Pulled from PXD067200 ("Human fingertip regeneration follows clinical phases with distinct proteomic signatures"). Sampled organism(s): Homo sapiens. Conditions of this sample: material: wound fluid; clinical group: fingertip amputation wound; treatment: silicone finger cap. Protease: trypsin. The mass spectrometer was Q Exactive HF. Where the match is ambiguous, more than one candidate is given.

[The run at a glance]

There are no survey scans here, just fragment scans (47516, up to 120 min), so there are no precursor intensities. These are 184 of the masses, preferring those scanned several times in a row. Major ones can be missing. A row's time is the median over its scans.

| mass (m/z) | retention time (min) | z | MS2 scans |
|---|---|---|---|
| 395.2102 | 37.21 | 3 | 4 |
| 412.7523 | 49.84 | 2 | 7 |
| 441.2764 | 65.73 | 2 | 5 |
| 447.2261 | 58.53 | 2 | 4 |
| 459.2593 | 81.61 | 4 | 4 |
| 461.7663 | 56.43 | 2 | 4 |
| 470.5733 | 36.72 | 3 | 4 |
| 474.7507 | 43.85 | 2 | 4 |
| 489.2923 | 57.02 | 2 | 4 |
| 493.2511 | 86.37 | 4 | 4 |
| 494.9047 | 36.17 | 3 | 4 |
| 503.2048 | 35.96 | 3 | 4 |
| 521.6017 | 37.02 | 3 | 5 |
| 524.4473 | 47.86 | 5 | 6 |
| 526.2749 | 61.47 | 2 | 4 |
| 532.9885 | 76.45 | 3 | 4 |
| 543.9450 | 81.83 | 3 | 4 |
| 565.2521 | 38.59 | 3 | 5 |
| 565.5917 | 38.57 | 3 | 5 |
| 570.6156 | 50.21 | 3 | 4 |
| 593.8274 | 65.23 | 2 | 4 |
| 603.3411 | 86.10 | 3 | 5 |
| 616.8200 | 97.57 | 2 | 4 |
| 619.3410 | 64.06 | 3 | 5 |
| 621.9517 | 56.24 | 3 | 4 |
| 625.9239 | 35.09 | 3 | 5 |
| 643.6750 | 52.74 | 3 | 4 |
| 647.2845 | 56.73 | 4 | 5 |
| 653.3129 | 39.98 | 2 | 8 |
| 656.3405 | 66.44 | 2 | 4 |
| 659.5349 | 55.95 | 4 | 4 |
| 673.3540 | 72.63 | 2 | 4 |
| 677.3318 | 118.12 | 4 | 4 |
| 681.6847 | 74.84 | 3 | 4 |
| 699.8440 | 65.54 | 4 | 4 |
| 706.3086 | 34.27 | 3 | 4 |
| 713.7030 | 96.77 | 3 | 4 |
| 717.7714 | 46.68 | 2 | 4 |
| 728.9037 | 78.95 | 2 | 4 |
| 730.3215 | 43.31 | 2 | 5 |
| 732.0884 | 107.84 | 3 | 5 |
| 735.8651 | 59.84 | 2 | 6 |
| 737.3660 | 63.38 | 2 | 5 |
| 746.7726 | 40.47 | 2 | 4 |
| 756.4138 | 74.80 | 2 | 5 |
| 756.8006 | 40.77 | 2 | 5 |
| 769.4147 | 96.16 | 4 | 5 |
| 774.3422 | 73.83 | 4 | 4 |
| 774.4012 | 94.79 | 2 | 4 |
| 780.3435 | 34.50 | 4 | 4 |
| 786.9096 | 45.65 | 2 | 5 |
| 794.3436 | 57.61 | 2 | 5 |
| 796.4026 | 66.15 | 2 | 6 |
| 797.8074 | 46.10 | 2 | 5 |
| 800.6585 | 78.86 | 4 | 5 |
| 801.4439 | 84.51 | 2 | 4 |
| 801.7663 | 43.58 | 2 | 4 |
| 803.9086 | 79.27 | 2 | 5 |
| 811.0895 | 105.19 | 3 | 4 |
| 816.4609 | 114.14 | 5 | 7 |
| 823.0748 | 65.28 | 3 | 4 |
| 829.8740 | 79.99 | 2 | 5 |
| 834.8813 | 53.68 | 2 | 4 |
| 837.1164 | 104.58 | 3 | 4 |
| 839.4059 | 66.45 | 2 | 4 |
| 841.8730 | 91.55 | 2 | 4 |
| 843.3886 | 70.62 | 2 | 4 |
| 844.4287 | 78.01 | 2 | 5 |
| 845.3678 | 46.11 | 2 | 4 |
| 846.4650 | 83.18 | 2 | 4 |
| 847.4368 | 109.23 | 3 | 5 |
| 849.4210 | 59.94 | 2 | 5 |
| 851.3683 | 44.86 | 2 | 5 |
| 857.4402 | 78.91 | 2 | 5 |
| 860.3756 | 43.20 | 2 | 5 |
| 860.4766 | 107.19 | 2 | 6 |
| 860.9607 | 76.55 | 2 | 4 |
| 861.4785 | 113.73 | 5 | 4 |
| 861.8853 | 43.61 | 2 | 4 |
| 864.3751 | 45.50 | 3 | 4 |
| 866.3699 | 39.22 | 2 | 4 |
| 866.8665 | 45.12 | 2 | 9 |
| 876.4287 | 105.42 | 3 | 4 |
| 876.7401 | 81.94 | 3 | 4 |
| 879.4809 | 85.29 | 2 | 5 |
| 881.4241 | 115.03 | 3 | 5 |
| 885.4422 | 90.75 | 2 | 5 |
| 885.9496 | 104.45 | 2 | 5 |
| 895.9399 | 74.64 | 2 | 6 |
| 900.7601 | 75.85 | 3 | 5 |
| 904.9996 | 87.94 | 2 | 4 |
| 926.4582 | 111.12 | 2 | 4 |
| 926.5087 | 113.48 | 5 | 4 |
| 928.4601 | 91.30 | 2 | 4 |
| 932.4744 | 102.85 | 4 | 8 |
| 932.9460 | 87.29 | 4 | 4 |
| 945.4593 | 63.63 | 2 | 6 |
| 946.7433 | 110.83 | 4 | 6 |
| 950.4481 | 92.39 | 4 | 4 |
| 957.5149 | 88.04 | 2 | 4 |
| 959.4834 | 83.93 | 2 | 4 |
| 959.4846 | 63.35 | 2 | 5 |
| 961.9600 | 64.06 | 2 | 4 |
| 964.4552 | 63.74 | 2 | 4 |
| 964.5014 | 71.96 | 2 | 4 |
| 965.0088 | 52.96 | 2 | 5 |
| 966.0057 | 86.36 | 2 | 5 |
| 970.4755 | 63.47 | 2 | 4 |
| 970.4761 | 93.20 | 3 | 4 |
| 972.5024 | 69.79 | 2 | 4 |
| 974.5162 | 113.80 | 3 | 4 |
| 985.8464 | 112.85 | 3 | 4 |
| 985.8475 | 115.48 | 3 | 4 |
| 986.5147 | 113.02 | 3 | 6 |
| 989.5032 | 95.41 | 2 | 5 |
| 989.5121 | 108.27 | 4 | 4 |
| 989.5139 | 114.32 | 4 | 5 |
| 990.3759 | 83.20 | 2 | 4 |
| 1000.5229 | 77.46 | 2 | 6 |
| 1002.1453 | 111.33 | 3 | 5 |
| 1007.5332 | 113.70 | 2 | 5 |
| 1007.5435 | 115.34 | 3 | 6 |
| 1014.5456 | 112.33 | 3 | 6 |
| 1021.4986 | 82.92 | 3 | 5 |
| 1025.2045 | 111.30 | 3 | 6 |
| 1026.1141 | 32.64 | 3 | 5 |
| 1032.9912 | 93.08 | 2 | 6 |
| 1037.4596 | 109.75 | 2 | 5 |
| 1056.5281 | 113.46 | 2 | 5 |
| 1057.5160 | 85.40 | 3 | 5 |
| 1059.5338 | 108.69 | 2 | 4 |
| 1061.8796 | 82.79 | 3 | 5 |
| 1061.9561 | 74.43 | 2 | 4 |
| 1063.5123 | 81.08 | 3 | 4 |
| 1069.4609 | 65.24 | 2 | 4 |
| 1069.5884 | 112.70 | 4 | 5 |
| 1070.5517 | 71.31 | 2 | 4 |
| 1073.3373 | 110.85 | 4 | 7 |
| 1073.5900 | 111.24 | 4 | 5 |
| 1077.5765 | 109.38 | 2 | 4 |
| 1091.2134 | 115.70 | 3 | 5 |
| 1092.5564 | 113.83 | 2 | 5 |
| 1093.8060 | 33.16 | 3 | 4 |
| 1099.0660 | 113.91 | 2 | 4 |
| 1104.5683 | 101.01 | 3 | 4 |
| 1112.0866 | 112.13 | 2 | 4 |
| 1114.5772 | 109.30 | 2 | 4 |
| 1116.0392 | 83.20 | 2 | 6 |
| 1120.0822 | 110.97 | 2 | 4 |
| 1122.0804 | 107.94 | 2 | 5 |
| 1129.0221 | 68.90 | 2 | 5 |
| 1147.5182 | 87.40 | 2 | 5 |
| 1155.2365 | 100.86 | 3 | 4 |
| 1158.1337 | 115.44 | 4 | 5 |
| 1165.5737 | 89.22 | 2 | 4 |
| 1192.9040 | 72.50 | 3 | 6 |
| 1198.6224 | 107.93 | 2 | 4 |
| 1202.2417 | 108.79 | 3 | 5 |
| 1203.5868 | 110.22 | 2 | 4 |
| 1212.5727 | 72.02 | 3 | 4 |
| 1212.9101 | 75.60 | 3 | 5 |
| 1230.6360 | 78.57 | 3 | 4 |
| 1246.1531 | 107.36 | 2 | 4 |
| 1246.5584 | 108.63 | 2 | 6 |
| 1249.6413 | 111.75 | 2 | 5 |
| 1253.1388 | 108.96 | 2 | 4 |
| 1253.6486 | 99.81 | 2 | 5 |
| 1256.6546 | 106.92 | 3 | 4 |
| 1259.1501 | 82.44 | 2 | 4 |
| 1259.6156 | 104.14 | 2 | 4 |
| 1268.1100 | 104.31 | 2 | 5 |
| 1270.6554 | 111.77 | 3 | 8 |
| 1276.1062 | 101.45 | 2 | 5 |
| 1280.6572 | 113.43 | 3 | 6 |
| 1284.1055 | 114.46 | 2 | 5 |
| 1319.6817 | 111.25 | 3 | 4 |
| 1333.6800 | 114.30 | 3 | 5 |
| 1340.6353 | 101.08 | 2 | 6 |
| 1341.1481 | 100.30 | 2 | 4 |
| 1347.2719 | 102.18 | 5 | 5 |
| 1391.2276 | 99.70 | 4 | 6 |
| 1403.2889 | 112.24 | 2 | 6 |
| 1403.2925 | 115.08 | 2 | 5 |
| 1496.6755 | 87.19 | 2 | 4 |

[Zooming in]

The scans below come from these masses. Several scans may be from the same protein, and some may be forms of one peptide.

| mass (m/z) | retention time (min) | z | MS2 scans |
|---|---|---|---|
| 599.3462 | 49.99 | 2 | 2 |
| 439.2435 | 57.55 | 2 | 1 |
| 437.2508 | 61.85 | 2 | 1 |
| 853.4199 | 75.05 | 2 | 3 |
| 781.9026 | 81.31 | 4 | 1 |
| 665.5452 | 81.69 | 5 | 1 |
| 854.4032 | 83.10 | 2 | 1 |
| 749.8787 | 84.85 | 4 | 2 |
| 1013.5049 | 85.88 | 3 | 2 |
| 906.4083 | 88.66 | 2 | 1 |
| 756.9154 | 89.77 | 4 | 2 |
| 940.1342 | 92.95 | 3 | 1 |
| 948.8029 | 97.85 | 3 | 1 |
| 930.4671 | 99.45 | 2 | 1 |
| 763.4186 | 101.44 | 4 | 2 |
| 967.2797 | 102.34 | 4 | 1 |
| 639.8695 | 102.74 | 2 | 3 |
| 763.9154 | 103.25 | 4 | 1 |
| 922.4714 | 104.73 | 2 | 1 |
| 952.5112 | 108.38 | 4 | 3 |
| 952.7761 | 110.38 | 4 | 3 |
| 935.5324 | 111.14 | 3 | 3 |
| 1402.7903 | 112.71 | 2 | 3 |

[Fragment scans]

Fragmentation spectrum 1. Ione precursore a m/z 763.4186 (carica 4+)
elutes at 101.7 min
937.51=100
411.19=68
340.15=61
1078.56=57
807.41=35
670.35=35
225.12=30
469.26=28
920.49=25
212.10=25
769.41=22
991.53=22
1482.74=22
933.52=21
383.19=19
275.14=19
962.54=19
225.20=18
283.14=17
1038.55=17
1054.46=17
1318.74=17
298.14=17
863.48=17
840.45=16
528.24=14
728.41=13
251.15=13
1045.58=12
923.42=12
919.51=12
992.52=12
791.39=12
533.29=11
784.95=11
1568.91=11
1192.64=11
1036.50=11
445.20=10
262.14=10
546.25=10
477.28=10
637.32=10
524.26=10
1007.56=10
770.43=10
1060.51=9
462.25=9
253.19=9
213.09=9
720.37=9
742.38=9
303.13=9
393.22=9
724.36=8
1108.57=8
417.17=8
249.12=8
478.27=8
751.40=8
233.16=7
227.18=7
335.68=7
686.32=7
Fragment annotation: a2 (225.20); int. LL (227.18); int. FT (249.12); int. HL (251.15); b2 (253.19); y2 (262.14); int. PAE (298.14); y6++ (335.68); int. LAAH (393.22); y4 (462.25); y9++ (469.26); b4 (477.28); int. HC[Carbamidomethyl]LL (524.26); y5 (533.29); int. PAEFT (546.25); b5 (637.32); y6 (670.35); b13++ (728.41); y7-H2O (751.40); y7 (769.41); b14++ (784.95); y8 (840.45); b7 (863.48); y9-H2O (919.51); y9-NH3 (920.49); b17++ (933.52); y9 (937.51); b8 (962.54); y10 (1038.55); b9-H2O (1045.58); b12 (1318.74); y14 (1482.74); b14 (1568.91)
First choice: [Delta:H(2)C(2)]-LLSHC[Carbamidomethyl]LLVTLAAHLPAEFTPAVHASLDK
How sure: 0.60

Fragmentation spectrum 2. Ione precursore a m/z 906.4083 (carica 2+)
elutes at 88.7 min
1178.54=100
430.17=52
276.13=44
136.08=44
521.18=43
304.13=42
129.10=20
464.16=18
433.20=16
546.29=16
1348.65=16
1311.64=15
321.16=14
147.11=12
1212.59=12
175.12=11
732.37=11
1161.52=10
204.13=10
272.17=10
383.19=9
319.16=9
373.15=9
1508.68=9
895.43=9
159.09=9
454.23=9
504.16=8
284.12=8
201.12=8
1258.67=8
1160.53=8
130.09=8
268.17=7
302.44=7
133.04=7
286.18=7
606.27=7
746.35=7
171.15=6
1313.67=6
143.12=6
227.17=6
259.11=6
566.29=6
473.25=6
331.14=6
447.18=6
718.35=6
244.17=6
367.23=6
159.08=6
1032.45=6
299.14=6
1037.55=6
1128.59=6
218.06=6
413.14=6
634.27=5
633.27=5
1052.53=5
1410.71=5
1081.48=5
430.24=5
Fragment annotation: y1-H2O (129.10); y1-NH3 (130.09); imm C(cam) (133.04); imm Y (136.08); y1 (147.11); imm W (159.09); int. C[Carbamidomethyl]G (218.06); int. GLP (268.17); a2 (276.13); int. PGE (284.12); b2 (304.13); int. C[Carbamidomethyl]GL (331.14); y4 (433.20); int. PGEY (447.18); b3 (464.16); b4-NH3 (504.16); b4 (521.18); y5 (546.29); a5 (606.27); int. PGEYW (633.27); b5 (634.27); y6 (732.37); y7 (895.43); y9 (1081.48); y10-H2O (1160.53); y10-NH3 (1161.52); y10 (1178.54); y12 (1348.65); y13 (1508.68)
First choice: [Delta:H(2)C(2)]-NYC[Carbamidomethyl]GLPGEYWLGNDK
How sure: 0.85

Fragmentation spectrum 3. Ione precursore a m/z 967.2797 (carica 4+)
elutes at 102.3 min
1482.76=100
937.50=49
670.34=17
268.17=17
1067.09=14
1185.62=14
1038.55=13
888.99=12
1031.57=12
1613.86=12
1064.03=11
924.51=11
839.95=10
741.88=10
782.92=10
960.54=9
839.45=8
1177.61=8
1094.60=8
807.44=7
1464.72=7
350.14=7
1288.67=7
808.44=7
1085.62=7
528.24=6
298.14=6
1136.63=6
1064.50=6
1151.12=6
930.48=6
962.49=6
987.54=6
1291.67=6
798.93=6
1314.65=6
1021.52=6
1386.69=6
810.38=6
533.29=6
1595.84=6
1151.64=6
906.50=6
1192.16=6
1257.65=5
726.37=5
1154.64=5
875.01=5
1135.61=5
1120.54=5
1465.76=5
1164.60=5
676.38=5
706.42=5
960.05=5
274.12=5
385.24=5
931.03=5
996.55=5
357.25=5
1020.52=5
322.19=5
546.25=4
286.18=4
Fragment annotation: none made
First choice: unidentified

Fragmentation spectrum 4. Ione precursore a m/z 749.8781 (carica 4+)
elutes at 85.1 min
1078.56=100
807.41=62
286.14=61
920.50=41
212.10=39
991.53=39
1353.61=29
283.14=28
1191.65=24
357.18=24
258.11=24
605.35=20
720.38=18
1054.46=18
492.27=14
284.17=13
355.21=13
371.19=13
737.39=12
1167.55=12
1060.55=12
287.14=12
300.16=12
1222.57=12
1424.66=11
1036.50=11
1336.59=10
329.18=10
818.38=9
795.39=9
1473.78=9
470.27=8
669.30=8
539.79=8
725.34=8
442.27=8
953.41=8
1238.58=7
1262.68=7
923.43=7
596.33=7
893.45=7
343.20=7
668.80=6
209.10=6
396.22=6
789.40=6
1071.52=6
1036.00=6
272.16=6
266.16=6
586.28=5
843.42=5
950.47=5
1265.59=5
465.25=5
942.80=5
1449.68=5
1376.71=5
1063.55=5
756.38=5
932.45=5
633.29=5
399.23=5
Fragment annotation: int. AH (209.10); int. PN (212.10); int. ADA (258.11); y2-H2O (266.16); int. ALS (272.16); int. PNA (283.14); y2 (284.17); b3 (286.14); int. DAL (300.16); a4 (329.18); int. ALSA (343.20); y3 (355.21); b4 (357.18); int. ADAL (371.19); int. PNAL (396.22); a5 (442.27); b5 (470.27); y4 (492.27); y10++ (539.79); y11++ (596.33); y5 (605.35); y6 (720.38); y14++ (737.39); b8 (756.38); y7-H2O (789.40); y7 (807.41); y8 (920.50); y27+++ (942.80); y9 (991.53); y19++ (1036.00); y19++ isotope (1036.50); y10-H2O (1060.55); b11 (1063.55); y20++ (1071.52); y10 (1078.56); y11 (1191.65); y12 (1262.68); y14 (1473.78)
First choice: VADALTNAVAHVDDMPNALSALSDLHAHK
How sure: 0.99

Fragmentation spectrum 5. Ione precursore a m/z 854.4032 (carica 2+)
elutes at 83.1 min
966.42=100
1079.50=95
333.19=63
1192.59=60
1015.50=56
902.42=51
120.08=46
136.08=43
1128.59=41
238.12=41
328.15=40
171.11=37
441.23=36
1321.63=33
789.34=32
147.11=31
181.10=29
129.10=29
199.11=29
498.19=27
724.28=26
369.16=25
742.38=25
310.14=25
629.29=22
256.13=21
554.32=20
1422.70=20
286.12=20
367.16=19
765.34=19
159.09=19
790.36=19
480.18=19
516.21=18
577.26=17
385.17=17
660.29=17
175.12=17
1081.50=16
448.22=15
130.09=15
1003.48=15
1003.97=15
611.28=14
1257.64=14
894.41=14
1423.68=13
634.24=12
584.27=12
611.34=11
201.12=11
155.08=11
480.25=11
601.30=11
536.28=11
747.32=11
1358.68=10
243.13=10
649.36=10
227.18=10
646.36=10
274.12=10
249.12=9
Fragment annotation: y1-H2O (129.10); y1-NH3 (130.09); y1 (147.11); imm W (159.09); int. GPT-H2O (238.12); int. GPT (256.13); b3 (286.12); int. PTE-H2O (310.14); int. PTE (328.15); y2 (333.19); b4-H2O (369.16); int. GPTE (385.17); int. PTEL (441.23); y3 (448.22); b5 (516.21); int. PTELL (554.32); y4 (577.26); a6 (601.30); b6-H2O (611.28); b6 (629.29); y5-CH4SO (660.29); b7 (742.38); y6-CH4SO (789.34); y7-CH4SO (902.42); y7 (966.42); y8-CH4SO (1015.50); y8 (1079.50); y9-CH4SO (1128.59); y9 (1192.59); y10 (1321.63); y11-CH4SO (1358.68)
First choice: MGPTELLIEM[Oxidation]EDWK
How sure: 0.99

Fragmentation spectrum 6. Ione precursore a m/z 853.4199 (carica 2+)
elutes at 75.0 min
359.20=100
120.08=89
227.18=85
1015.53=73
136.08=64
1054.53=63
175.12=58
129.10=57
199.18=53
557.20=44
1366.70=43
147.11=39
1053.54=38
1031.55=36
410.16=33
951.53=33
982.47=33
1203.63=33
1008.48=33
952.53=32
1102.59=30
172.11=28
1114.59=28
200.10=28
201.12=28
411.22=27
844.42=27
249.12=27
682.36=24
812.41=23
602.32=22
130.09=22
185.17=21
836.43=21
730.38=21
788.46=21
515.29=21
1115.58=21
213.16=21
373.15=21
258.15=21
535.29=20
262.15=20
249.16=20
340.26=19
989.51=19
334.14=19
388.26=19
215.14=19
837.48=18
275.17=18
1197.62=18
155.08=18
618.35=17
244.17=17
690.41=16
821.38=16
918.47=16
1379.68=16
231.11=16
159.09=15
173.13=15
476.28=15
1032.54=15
Fragment annotation: imm F (120.08); y1-H2O (129.10); y1-NH3 (130.09); imm Y (136.08); y1 (147.11); a2 (172.11); b2 (200.10); y2-NH3 (258.15); y2 (275.17); y3 (388.26); y4 (535.29); y5 (682.36); y7-CH4SO (788.46); precursor-H2O++ (844.42); y8 (1015.53); y9 (1114.59)
First choice: QASGTM[Oxidation]VYGLFM[Oxidation]LQK
How sure: 0.99

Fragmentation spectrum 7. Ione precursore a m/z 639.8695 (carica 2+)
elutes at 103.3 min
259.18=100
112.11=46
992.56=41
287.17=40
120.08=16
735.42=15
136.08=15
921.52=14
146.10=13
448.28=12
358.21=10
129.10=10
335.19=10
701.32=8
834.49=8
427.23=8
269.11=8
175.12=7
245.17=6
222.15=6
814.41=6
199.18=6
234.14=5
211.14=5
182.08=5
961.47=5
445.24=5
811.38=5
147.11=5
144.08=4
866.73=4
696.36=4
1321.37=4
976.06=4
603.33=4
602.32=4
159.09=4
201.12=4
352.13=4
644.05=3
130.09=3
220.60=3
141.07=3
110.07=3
Fragment annotation: imm F (120.08); y1-H2O (129.10); y1-NH3 (130.09); a1 (146.10); y1 (147.11); int. TV (201.12); y2 (234.14); a2 (259.18); b2 (287.17); y3 (335.19); b3 (358.21); b4-H2O (427.23); b4 (445.24); y4 (448.28); y7 (735.42); y8 (834.49); y9 (921.52); y10 (992.56)
First choice: [Delta:H(2)C(2)]-FLASVSTVLTSK
How sure: 0.80

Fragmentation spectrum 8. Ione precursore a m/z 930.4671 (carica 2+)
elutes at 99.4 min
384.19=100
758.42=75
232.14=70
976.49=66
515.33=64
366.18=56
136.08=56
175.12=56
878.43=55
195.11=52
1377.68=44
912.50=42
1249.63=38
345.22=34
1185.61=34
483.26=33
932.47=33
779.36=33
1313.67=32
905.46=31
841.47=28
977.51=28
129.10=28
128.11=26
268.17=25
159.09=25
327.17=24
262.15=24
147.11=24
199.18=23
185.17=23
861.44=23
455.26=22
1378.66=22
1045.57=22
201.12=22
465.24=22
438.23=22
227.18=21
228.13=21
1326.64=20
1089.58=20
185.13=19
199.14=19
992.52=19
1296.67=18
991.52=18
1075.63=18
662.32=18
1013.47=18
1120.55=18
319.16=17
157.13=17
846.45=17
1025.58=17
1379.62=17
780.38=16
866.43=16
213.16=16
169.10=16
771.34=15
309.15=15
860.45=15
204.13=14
Fragment annotation: a1 (128.11); imm W (159.09); y1 (175.12); a2 (185.13); b2-H2O (195.11); int. LL-CO (199.18); int. LL (227.18); int. VQ (228.13); y2 (232.14); b3-H2O (309.15); b3 (327.17); y3 (345.22); b4-H2O (366.18); b4 (384.19); a5 (455.26); b5-H2O (465.24); b5 (483.26); y5 (515.33); y7 (758.42); b7 (771.34); y8-CH4SO (841.47); b8-H2O (866.43); y8 (905.46); y9-CH4SO (912.50); y9 (976.49); y10 (1089.58); y11-CH4SO (1185.61); y11 (1249.63); y12-CH4SO (1313.67); y12 (1377.68)
First choice: [Acetyl]-LGNGVQC[Carbamidomethyl]LAM[Oxidation]GWGLLGR
How sure: 0.65

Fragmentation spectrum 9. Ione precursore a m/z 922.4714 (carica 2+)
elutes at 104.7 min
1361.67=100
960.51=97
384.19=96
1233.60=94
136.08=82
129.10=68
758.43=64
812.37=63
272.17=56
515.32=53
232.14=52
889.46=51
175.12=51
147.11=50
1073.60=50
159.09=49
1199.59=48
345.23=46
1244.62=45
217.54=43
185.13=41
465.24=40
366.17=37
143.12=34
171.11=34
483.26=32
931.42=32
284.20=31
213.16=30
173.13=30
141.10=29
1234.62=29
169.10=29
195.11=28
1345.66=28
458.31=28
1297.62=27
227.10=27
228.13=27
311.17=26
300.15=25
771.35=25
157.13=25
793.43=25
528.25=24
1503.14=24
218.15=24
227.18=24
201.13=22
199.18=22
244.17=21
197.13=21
Fragment annotation: int. GL-CO (143.12); imm W (159.09); int. GL (171.11); y1 (175.12); a2 (185.13); b2-H2O (195.11); int. VQ (228.13); y2 (232.14); int. GLL (284.20); y3 (345.23); b4-H2O (366.17); b4 (384.19); y4 (458.31); b5-H2O (465.24); b5 (483.26); y5 (515.32); y7 (758.43); b7 (771.35); y8 (889.46); y9 (960.51); y10 (1073.60); y11 (1233.60); y12 (1361.67)
First choice: [Acetyl]-LGNGVQC[Carbamidomethyl]LAMGWGLLGR
How sure: 0.35

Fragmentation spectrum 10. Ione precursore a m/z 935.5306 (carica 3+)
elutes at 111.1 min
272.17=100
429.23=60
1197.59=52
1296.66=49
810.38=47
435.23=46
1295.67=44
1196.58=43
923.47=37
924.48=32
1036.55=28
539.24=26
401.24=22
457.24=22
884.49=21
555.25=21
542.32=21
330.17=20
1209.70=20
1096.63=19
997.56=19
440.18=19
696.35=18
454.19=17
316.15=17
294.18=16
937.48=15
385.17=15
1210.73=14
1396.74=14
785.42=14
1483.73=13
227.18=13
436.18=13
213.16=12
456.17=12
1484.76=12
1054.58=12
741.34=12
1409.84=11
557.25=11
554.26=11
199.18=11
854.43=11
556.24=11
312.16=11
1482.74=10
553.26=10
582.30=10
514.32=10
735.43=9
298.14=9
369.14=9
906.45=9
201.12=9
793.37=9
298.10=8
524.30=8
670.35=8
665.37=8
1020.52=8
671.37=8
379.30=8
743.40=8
Fragment annotation: y2 (294.18); int. TDV-H2O (298.14); b3-H2O (312.16); int. TDV (316.15); b3 (330.17); int. PSEA (385.17); a4 (401.24); b4 (429.23); y3 (457.24); a5 (514.32); b5-H2O (524.30); b5 (542.32); y5 (671.37); y6 (785.42); y7 (884.49); y8 (997.56); y9 (1096.63); y10 (1209.70); y12 (1409.84)
First choice: ITDVIPSEAINELTVLVLVNTIYFK
How sure: 0.99

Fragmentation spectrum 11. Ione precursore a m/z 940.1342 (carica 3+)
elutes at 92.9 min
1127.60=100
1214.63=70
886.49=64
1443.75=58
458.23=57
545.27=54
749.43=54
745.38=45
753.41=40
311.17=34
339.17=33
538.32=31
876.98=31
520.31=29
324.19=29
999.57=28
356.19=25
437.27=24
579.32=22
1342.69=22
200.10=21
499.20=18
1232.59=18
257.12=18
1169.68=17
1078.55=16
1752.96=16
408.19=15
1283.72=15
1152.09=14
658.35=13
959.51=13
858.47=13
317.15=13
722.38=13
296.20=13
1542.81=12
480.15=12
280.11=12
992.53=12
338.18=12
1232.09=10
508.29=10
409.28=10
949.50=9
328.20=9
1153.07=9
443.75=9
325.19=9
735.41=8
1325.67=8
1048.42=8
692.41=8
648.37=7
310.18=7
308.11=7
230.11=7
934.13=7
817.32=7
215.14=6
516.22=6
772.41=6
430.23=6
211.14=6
Fragment annotation: b2 (200.10); int. PL (211.14); b3 (257.12); int. C[Carbamidomethyl]F-CO (280.11); int. C[Carbamidomethyl]F (308.11); a4 (328.20); b4-H2O (338.18); b4-NH3 (339.17); b4 (356.19); y8++ (443.75); int. C[Carbamidomethyl]FGD (480.15); b5-NH3 (499.20); y4 (508.29); b5 (516.22); y5 (579.32); y6 (692.41); y13++ (722.38); y7 (749.43); b8-H2O (817.32); y16++ (876.98); y8 (886.49); precursor-H2O+++ (934.13); y19++ (992.53); y9 (999.57); b11-H2O (1048.42); y21++ (1078.55); y22++ (1152.09); y11 (1169.68); y23++ (1232.09); y23++ isotope (1232.59); y12 (1283.72); y13 (1443.75); y14 (1542.81); y16 (1752.96)
First choice: QAGVC[Carbamidomethyl]FGDSGSPLVC[Carbamidomethyl]NGLIHGIASFVR
How sure: 0.99

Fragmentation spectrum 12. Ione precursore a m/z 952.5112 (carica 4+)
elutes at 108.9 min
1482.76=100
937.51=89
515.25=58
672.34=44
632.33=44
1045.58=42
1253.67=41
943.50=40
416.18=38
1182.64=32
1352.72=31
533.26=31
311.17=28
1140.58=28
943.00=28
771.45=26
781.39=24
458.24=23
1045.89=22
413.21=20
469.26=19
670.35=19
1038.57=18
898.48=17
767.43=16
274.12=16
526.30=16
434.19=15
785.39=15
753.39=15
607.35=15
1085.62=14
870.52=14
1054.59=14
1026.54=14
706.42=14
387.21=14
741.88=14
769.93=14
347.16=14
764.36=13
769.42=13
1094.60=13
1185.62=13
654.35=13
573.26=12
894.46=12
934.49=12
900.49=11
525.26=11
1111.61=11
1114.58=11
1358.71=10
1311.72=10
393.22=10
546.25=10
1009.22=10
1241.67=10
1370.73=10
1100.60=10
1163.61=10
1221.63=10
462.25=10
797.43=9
Fragment annotation: none made
First choice: unknown

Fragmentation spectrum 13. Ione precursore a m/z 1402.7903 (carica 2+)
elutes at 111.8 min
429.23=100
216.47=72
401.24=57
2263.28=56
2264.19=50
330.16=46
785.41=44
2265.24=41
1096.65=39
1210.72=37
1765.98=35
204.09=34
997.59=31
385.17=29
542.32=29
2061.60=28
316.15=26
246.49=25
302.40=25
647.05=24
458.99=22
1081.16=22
Same neutral mass as scan 10, at another charge. Recurring here: scan 10's b3, b4, b5, y6 and y9.
Fragment annotation: int. TDV (316.15); b3 (330.16); a4 (401.24); b4 (429.23); b5 (542.32); y6 (785.41); y8 (997.59); y9 (1096.65); y15 (1765.98); y20 (2263.28)
First choice: ITDVIPSEAINELTVLVLVNTIYFK
How sure: 0.90

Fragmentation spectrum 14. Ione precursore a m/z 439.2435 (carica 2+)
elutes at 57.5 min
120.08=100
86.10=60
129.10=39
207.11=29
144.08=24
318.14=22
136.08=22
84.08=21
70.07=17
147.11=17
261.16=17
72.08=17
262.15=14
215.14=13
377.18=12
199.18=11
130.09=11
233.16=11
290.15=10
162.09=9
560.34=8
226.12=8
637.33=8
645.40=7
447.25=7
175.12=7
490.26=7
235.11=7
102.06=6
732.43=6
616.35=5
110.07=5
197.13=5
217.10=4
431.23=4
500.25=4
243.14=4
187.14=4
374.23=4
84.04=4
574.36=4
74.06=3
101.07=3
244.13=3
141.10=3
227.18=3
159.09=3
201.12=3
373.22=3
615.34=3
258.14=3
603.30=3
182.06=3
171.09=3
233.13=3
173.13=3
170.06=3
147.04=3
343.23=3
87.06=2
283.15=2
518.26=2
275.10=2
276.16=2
Fragment annotation: imm V (72.08); imm Q-NH3 (84.04); imm K-NH3 (84.08); imm L/I (86.10); imm N (87.06); imm Q (101.07); y1-H2O (129.10); y1-NH3 (130.09); imm Y (136.08); y1 (147.11); a1 (162.09); y2-NH3 (244.13); y2 (261.16); a2 (290.15); b2 (318.14); b3 (431.23); y4 (447.25); b4-H2O (500.25); b4 (518.26); y5 (560.34)
First choice: [Delta:H(2)C(2)]-YQISVNK
How sure: 0.90

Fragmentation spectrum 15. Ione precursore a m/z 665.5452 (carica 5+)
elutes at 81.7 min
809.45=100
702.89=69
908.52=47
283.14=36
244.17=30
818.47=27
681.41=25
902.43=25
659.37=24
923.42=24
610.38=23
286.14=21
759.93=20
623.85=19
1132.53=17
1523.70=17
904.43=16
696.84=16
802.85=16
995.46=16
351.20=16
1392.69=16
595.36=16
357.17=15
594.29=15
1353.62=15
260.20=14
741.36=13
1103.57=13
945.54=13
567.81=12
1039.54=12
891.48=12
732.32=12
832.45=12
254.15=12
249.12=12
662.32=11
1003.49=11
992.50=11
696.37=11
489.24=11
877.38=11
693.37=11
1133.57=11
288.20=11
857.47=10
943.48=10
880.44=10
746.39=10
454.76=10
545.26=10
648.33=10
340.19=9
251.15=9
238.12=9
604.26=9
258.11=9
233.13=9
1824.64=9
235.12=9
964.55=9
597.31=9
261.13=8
Fragment annotation: b3 (286.14); y2 (288.20); b4 (357.17); y9++ (567.81); b14++ (696.84); y13++ (759.93); y24+++ (880.44); b20++ (1003.49); b14 (1392.69); b15 (1523.70)
First choice: VADALTNAVAHVDDMPNALSALSDLHAHK[Carboxymethyl]LR
How sure: 0.35

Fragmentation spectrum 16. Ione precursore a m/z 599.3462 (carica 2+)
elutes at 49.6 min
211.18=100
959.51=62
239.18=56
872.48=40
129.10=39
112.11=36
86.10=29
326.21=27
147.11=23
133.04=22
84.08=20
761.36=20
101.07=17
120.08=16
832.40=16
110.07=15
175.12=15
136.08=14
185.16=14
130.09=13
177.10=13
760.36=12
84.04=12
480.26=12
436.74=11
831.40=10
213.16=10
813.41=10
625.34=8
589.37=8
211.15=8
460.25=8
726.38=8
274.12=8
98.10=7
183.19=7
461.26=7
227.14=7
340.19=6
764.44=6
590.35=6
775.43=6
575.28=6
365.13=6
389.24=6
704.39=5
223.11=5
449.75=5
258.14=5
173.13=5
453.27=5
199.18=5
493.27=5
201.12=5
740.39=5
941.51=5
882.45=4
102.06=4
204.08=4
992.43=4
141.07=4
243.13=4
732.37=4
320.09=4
Fragment annotation: imm K-NH3 (84.08); imm L/I (86.10); a1 (98.10); y1-H2O (129.10); y1-NH3 (130.09); y1 (147.11); int. LS-CO (173.13); int. LS (201.12); a2 (211.18); b2 (239.18); b3 (326.21); y8++ (436.74); y9++ (480.26); y5 (589.37); y6 (704.39); y7 (775.43); y8 (872.48); y9-H2O (941.51); y9 (959.51)
First choice: [Delta:H(2)C(2)]-VLSPADKTNVK
How sure: 0.70

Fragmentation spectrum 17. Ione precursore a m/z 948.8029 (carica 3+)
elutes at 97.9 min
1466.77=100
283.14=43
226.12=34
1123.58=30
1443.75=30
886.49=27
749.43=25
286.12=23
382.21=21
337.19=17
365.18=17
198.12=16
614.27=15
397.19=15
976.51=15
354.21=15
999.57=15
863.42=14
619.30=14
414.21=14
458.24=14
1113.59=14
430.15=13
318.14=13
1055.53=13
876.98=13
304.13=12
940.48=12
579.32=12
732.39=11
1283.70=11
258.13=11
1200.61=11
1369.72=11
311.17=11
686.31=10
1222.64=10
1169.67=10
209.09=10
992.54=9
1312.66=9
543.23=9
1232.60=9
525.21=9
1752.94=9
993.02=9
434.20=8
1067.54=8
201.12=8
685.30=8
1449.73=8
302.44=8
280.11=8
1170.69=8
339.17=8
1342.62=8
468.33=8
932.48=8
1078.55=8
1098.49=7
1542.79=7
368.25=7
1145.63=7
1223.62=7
Relative to scan 11, this peptide measures about 26.01 Da heavier. Shared peaks include that scan's y7, y8, y9, y11, y13, y16, y16++ and y21++.
Fragment annotation: a2 (198.12); b2-NH3 (209.09); b2 (226.12); b3 (283.14); a4 (354.21); b4-NH3 (365.18); b4 (382.21); b5-NH3 (525.21); y5 (579.32); y7 (749.43); y16++ (876.98); y8 (886.49); y9 (999.57); y21++ (1078.55); y11 (1169.67); y13 (1443.75); y16 (1752.94)
First choice: [Delta:H(2)C(2)]-QAGVC[Carbamidomethyl]FGDSGSPLVC[Carbamidomethyl]NGLIHGIASFVR
How sure: 0.85

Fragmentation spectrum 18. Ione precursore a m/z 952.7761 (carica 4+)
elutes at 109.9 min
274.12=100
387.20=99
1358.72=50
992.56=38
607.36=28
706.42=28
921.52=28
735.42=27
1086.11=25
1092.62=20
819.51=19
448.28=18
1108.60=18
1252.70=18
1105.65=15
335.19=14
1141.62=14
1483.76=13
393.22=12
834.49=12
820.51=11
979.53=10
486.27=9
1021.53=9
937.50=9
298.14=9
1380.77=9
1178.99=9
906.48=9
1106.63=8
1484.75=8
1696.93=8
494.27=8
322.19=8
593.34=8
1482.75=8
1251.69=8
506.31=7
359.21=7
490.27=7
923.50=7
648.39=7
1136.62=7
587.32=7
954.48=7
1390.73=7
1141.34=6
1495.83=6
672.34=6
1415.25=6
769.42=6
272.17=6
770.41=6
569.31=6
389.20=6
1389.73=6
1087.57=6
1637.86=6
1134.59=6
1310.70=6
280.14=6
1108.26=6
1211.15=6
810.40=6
Fragment annotation: b2 (274.12); int. AAH (280.14); int. PAE (298.14); int. AHL (322.19); y3 (335.19); a3 (359.21); b3 (387.20); int. LAAH (393.22); y4 (448.28); b4 (486.27); b9++ (490.27); b5-H2O (569.31); b5 (587.32); y6 (648.39); y7 (735.42); y8 (834.49); y9 (921.52); b9 (979.53); y10 (992.56); b19++ (1021.53); y21++ (1086.11); b10 (1092.62); y11 (1105.65); y32+++ (1108.26); y32+++ isotope (1108.60); y22++ (1136.62); y34+++ (1178.99); y12 (1252.70); y26++ (1358.72); b13 (1389.73); b13 isotope (1390.73); y27++ (1415.25); y14 (1495.83); b15 (1637.86)
First choice: C[Carbamidomethyl]LLVTLAAHLPAEFTPAVHASLDKFLASVSTVLTSK
How sure: 0.99

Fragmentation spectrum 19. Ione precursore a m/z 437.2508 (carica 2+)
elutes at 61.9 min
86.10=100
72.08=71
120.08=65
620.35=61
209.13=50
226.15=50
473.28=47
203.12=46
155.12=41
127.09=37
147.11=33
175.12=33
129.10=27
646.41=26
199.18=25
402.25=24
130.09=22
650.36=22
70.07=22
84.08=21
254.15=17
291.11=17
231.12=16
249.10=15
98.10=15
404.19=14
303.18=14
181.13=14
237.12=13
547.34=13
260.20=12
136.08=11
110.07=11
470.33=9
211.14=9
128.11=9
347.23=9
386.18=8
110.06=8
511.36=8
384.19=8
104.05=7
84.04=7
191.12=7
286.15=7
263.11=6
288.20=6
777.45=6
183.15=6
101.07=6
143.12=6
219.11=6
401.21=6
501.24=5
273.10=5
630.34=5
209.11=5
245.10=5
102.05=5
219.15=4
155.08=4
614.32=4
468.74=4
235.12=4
Fragment annotation: imm V (72.08); imm Q-NH3 (84.04); imm Q (101.07); imm F (120.08); a1 (127.09); b1 (155.08); y1 (175.12); a2 (226.15); b2-NH3 (237.12); b2 (254.15); y2-NH3 (286.15); y2 (303.18); b3-NH3 (384.19); b3 (401.21); y3 (402.25); y4 (473.28); y5 (620.35)
First choice: [Delta:H(2)C(2)]-QVFAVQR
How sure: 0.85

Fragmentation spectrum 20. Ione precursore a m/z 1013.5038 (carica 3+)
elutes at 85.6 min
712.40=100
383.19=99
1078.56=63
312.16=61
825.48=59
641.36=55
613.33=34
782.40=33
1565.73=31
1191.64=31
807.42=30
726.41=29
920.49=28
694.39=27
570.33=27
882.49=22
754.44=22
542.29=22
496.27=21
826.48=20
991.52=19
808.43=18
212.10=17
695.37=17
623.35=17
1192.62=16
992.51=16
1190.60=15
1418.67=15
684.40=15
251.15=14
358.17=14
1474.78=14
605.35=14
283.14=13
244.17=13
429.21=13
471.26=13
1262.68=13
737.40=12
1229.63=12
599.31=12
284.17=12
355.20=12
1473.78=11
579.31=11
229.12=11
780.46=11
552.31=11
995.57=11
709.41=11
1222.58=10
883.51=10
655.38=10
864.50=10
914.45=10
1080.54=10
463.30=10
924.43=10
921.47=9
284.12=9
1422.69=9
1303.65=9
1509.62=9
Relative to scan 4, the neutral mass is about 42.01 Da heavier. Shared peaks include scan 4's y7, y8, y9, y10, y11, y12, y14 and y14++.
Fragment annotation: int. PNA (283.14); y2 (284.17); b3 (312.16); a4 (355.20); b4 (383.19); b5 (496.27); b6-H2O (579.31); y5 (605.35); y14++ (737.40); b8 (782.40); y7 (807.42); y8 (920.49); b18++ (924.43); y9 (991.52); y10 (1078.56); y11 (1191.64); y12 (1262.68); b13 (1303.65); b14 (1418.67); y14 (1473.78); y14 isotope (1474.78); b15 (1565.73)
First choice: [Delta:H(2)C(2)]-VADALTNAVAHVDDM[Oxidation]PNALSALSDLHAHK
How sure: 0.85

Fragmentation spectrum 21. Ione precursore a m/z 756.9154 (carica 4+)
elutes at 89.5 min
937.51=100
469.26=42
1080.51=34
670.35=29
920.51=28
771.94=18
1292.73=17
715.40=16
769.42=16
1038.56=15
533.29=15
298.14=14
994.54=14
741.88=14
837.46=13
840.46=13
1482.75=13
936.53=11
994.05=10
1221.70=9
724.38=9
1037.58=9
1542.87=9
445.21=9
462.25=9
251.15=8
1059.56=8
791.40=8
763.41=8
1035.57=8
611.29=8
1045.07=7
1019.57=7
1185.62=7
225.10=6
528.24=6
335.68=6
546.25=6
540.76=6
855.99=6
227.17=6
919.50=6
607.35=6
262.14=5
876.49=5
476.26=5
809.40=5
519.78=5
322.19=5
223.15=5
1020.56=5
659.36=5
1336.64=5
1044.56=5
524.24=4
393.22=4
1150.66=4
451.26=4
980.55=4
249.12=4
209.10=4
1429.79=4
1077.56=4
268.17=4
Fragment annotation: int. AH (209.10); int. HL-CO (223.15); int. SH (225.10); b2 (227.17); int. FT (249.12); int. HL (251.15); y2 (262.14); int. PAV (268.17); int. PAE (298.14); int. AHL (322.19); y6++ (335.68); int. LAAH (393.22); int. PAEF (445.21); b4 (451.26); y4 (462.25); y9++ (469.26); int. PAVHA (476.26); y10++ (519.78); y5 (533.29); int. PAEFT (546.25); b5 (611.29); y6 (670.35); b13++ (715.40); b6 (724.38); y14++ (741.88); y7 (769.42); b14++ (771.94); b7 (837.46); y8 (840.46); b16++ (855.99); y9-H2O (919.50); b17++ (920.51); b8 (936.53); y9 (937.51); b18++ (994.05); y19++ (994.54); b9-H2O (1019.57); y10-H2O (1020.56); b19-H2O++ (1035.57); b9 (1037.58); y10 (1038.56); b19++ (1044.56); b19++ isotope (1045.07); b10 (1150.66); y11 (1185.62); b11 (1221.70); b12 (1292.73); b13 (1429.79); y14 (1482.75); b14 (1542.87)
First choice: LLSHC[Carbamidomethyl]LLVTLAAHLPAEFTPAVHASLDK
How sure: 0.99

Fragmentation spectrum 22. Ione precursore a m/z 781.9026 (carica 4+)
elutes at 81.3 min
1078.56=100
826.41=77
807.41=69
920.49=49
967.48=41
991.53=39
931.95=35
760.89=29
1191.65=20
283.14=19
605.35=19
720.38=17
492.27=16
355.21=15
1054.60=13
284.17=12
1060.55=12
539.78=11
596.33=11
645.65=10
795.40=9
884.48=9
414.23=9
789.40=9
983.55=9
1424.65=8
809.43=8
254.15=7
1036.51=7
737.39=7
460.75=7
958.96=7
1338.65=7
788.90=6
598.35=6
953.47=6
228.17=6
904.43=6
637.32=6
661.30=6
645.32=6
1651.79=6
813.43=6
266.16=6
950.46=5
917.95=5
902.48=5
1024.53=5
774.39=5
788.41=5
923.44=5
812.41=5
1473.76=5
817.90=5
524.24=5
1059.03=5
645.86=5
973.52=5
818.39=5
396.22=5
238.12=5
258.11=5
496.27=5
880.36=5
Relative to scan 4, this peptide measures about 128.10 Da heavier. The peaks in common include that scan's y6, y7, y8, y9, y10, y10++, y14 and y14++. Moved by the same mass: scan 4's b3 to 414.23 (b4 here), b5 to 598.35 (b6 here), b8 to 884.48 (b9 here), b11 to 1191.65 (b12 here).
Fragment annotation: b2 (228.17); int. ADA (258.11); y2-H2O (266.16); int. PNA (283.14); y2 (284.17); y3 (355.21); b4-H2O (396.22); b4 (414.23); y8++ (460.75); y4 (492.27); y9++ (496.27); y10++ (539.78); b12++ (596.33); b6 (598.35); y5 (605.35); b19+++ (645.32); b19+++ isotope (645.65); b13++ (645.86); y6 (720.38); y14++ (737.39); b15++ (760.89); y7-H2O (789.40); y7 (807.41); b16-NH3++ (817.90); b16++ (826.41); b9 (884.48); y8-H2O (902.48); y17++ (917.95); y8 (920.49); b18-NH3++ (923.44); b18++ (931.95); b19-NH3++ (958.96); b19++ (967.48); y9-H2O (973.52); b10 (983.55); y9 (991.53); y10-H2O (1060.55); y10 (1078.56); b12 (1191.65); y14 (1473.76); b16 (1651.79)
First choice: KVADALTNAVAHVDDMPNALSALSDLHAHK
How sure: 0.99

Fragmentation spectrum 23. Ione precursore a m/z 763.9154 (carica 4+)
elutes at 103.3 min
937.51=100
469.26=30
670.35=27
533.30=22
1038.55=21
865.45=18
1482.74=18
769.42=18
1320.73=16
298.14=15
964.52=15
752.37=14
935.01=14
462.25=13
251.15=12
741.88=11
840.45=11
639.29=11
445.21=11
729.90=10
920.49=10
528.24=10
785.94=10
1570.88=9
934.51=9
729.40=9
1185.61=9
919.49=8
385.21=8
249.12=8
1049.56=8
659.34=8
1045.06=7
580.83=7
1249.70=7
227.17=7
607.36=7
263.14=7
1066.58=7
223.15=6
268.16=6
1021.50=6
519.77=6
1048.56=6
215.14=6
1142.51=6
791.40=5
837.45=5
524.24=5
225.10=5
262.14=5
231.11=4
Relative to scan 21, this peptide measures about 28.00 Da heavier. Shared peaks include that scan's y8, y9, y9++, y10, y10++, y11, y14 and y14++. Moved by the same mass: scan 21's b5 to 639.29, b6 to 752.37, b7 to 865.45, b8 to 964.52, b11 to 1249.70.
Fragment annotation: int. TL (215.14); int. HL-CO (223.15); b2 (227.17); int. FT (249.12); int. HL (251.15); y2 (262.14); int. PAV (268.16); int. PAE (298.14); y7++ (385.21); int. PAEF (445.21); y4 (462.25); y9++ (469.26); y10++ (519.77); y5 (533.30); b10-H2O++ (580.83); b5 (639.29); y6 (670.35); b13++ (729.40); b13++ isotope (729.90); y14++ (741.88); b6 (752.37); y7 (769.42); b14++ (785.94); y8 (840.45); b7 (865.45); y9-H2O (919.49); y9-NH3 (920.49); b17++ (934.51); b17++ isotope (935.01); y9 (937.51); b8 (964.52); y10 (1038.55); y20++ (1045.06); b19-H2O++ (1049.56); y11 (1185.61); b11 (1249.70); b12 (1320.73); y14 (1482.74); b14 (1570.88)
First choice: LLS[Formyl]HC[Carbamidomethyl]LLVTLAAHLPAEFTPAVHASLDK
How sure: 0.70
Alternative assignments: [Formyl]-LLSHC[Carbamidomethyl]LLVTLAAHLPAEFTPAVHASLDK (0.20)
The peaks do not settle the modification site.

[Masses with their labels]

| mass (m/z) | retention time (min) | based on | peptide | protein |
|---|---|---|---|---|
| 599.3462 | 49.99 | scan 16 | [Delta:H(2)C(2)]-VLSPADKTNVK (uncertain) | HBA1 (or a close relative), if the peptide is right |
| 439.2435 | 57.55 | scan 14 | [Delta:H(2)C(2)]-YQISVNK | FGB |
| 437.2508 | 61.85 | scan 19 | [Delta:H(2)C(2)]-QVFAVQR | ELANE |
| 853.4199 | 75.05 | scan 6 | QASGTM[Oxidation]VYGLFM[Oxidation]LQK | MNDA |
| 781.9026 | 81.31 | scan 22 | KVADALTNAVAHVDDMPNALSALSDLHAHK | HBA1 (or a close relative) |
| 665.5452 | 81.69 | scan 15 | VADALTNAVAHVDDMPNALSALSDLHAHK[Carboxymethyl]LR (only a guess) | HBA1 (or a close relative), if the peptide is right |
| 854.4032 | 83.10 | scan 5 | MGPTELLIEM[Oxidation]EDWK | FGB |
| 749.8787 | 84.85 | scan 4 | VADALTNAVAHVDDMPNALSALSDLHAHK | HBA1 (or a close relative) |
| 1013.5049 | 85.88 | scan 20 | [Delta:H(2)C(2)]-VADALTNAVAHVDDM[Oxidation]PNALSALSDLHAHK | HBA1 (or a close relative) |
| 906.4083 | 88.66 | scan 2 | [Delta:H(2)C(2)]-NYC[Carbamidomethyl]GLPGEYWLGNDK | FGB |
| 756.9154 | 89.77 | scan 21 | LLSHC[Carbamidomethyl]LLVTLAAHLPAEFTPAVHASLDK | HBA1 (or a close relative) |
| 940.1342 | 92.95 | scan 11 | QAGVC[Carbamidomethyl]FGDSGSPLVC[Carbamidomethyl]NGLIHGIASFVR | ELANE |
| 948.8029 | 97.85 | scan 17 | [Delta:H(2)C(2)]-QAGVC[Carbamidomethyl]FGDSGSPLVC[Carbamidomethyl]NGLIHGIASFVR | ELANE |
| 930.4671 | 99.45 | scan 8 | [Acetyl]-LGNGVQC[Carbamidomethyl]LAM[Oxidation]GWGLLGR (uncertain) | ELANE, if the peptide is right |
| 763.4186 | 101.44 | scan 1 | [Delta:H(2)C(2)]-LLSHC[Carbamidomethyl]LLVTLAAHLPAEFTPAVHASLDK (uncertain) | HBA1 (or a close relative), if the peptide is right |
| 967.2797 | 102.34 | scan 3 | unknown | - |
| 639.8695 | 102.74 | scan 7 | [Delta:H(2)C(2)]-FLASVSTVLTSK (uncertain) | HBA1 (or a close relative), if the peptide is right |
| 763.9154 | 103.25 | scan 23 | LLS[Formyl]HC[Carbamidomethyl]LLVTLAAHLPAEFTPAVHASLDK (site uncertain) | HBA1 (or a close relative) |
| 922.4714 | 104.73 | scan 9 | [Acetyl]-LGNGVQC[Carbamidomethyl]LAMGWGLLGR (only a guess) | ELANE, if the peptide is right |
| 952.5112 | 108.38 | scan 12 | unknown | - |
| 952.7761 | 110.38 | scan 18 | C[Carbamidomethyl]LLVTLAAHLPAEFTPAVHASLDKFLASVSTVLTSK | HBA1 (or a close relative) |
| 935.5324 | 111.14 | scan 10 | ITDVIPSEAINELTVLVLVNTIYFK | SERPINC1 |
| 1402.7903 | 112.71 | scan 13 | ITDVIPSEAINELTVLVLVNTIYFK | SERPINC1 |

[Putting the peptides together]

- Scans 2, 5 and 14: 3 peptides of Fibrinogen beta chain (FGB, P02675). These scans cover residues 314-328, 335-348 and 368-374 of its 491 residues.
- Scans 4, 18, 20, 21, 22 and 23: 4 peptides of Hemoglobin subunit alpha (HBA1, P69905). These scans cover residues 62-91 and 101-140 of its 142 residues. Scans 1, 7, 15 and 16 may belong here too.
- Scans 11, 17 and 19: 2 peptides of Neutrophil elastase (ELANE, P08246). These scans cover residues 97-103 and 194-220 of its 267 residues. Scans 8 and 9 may belong here too.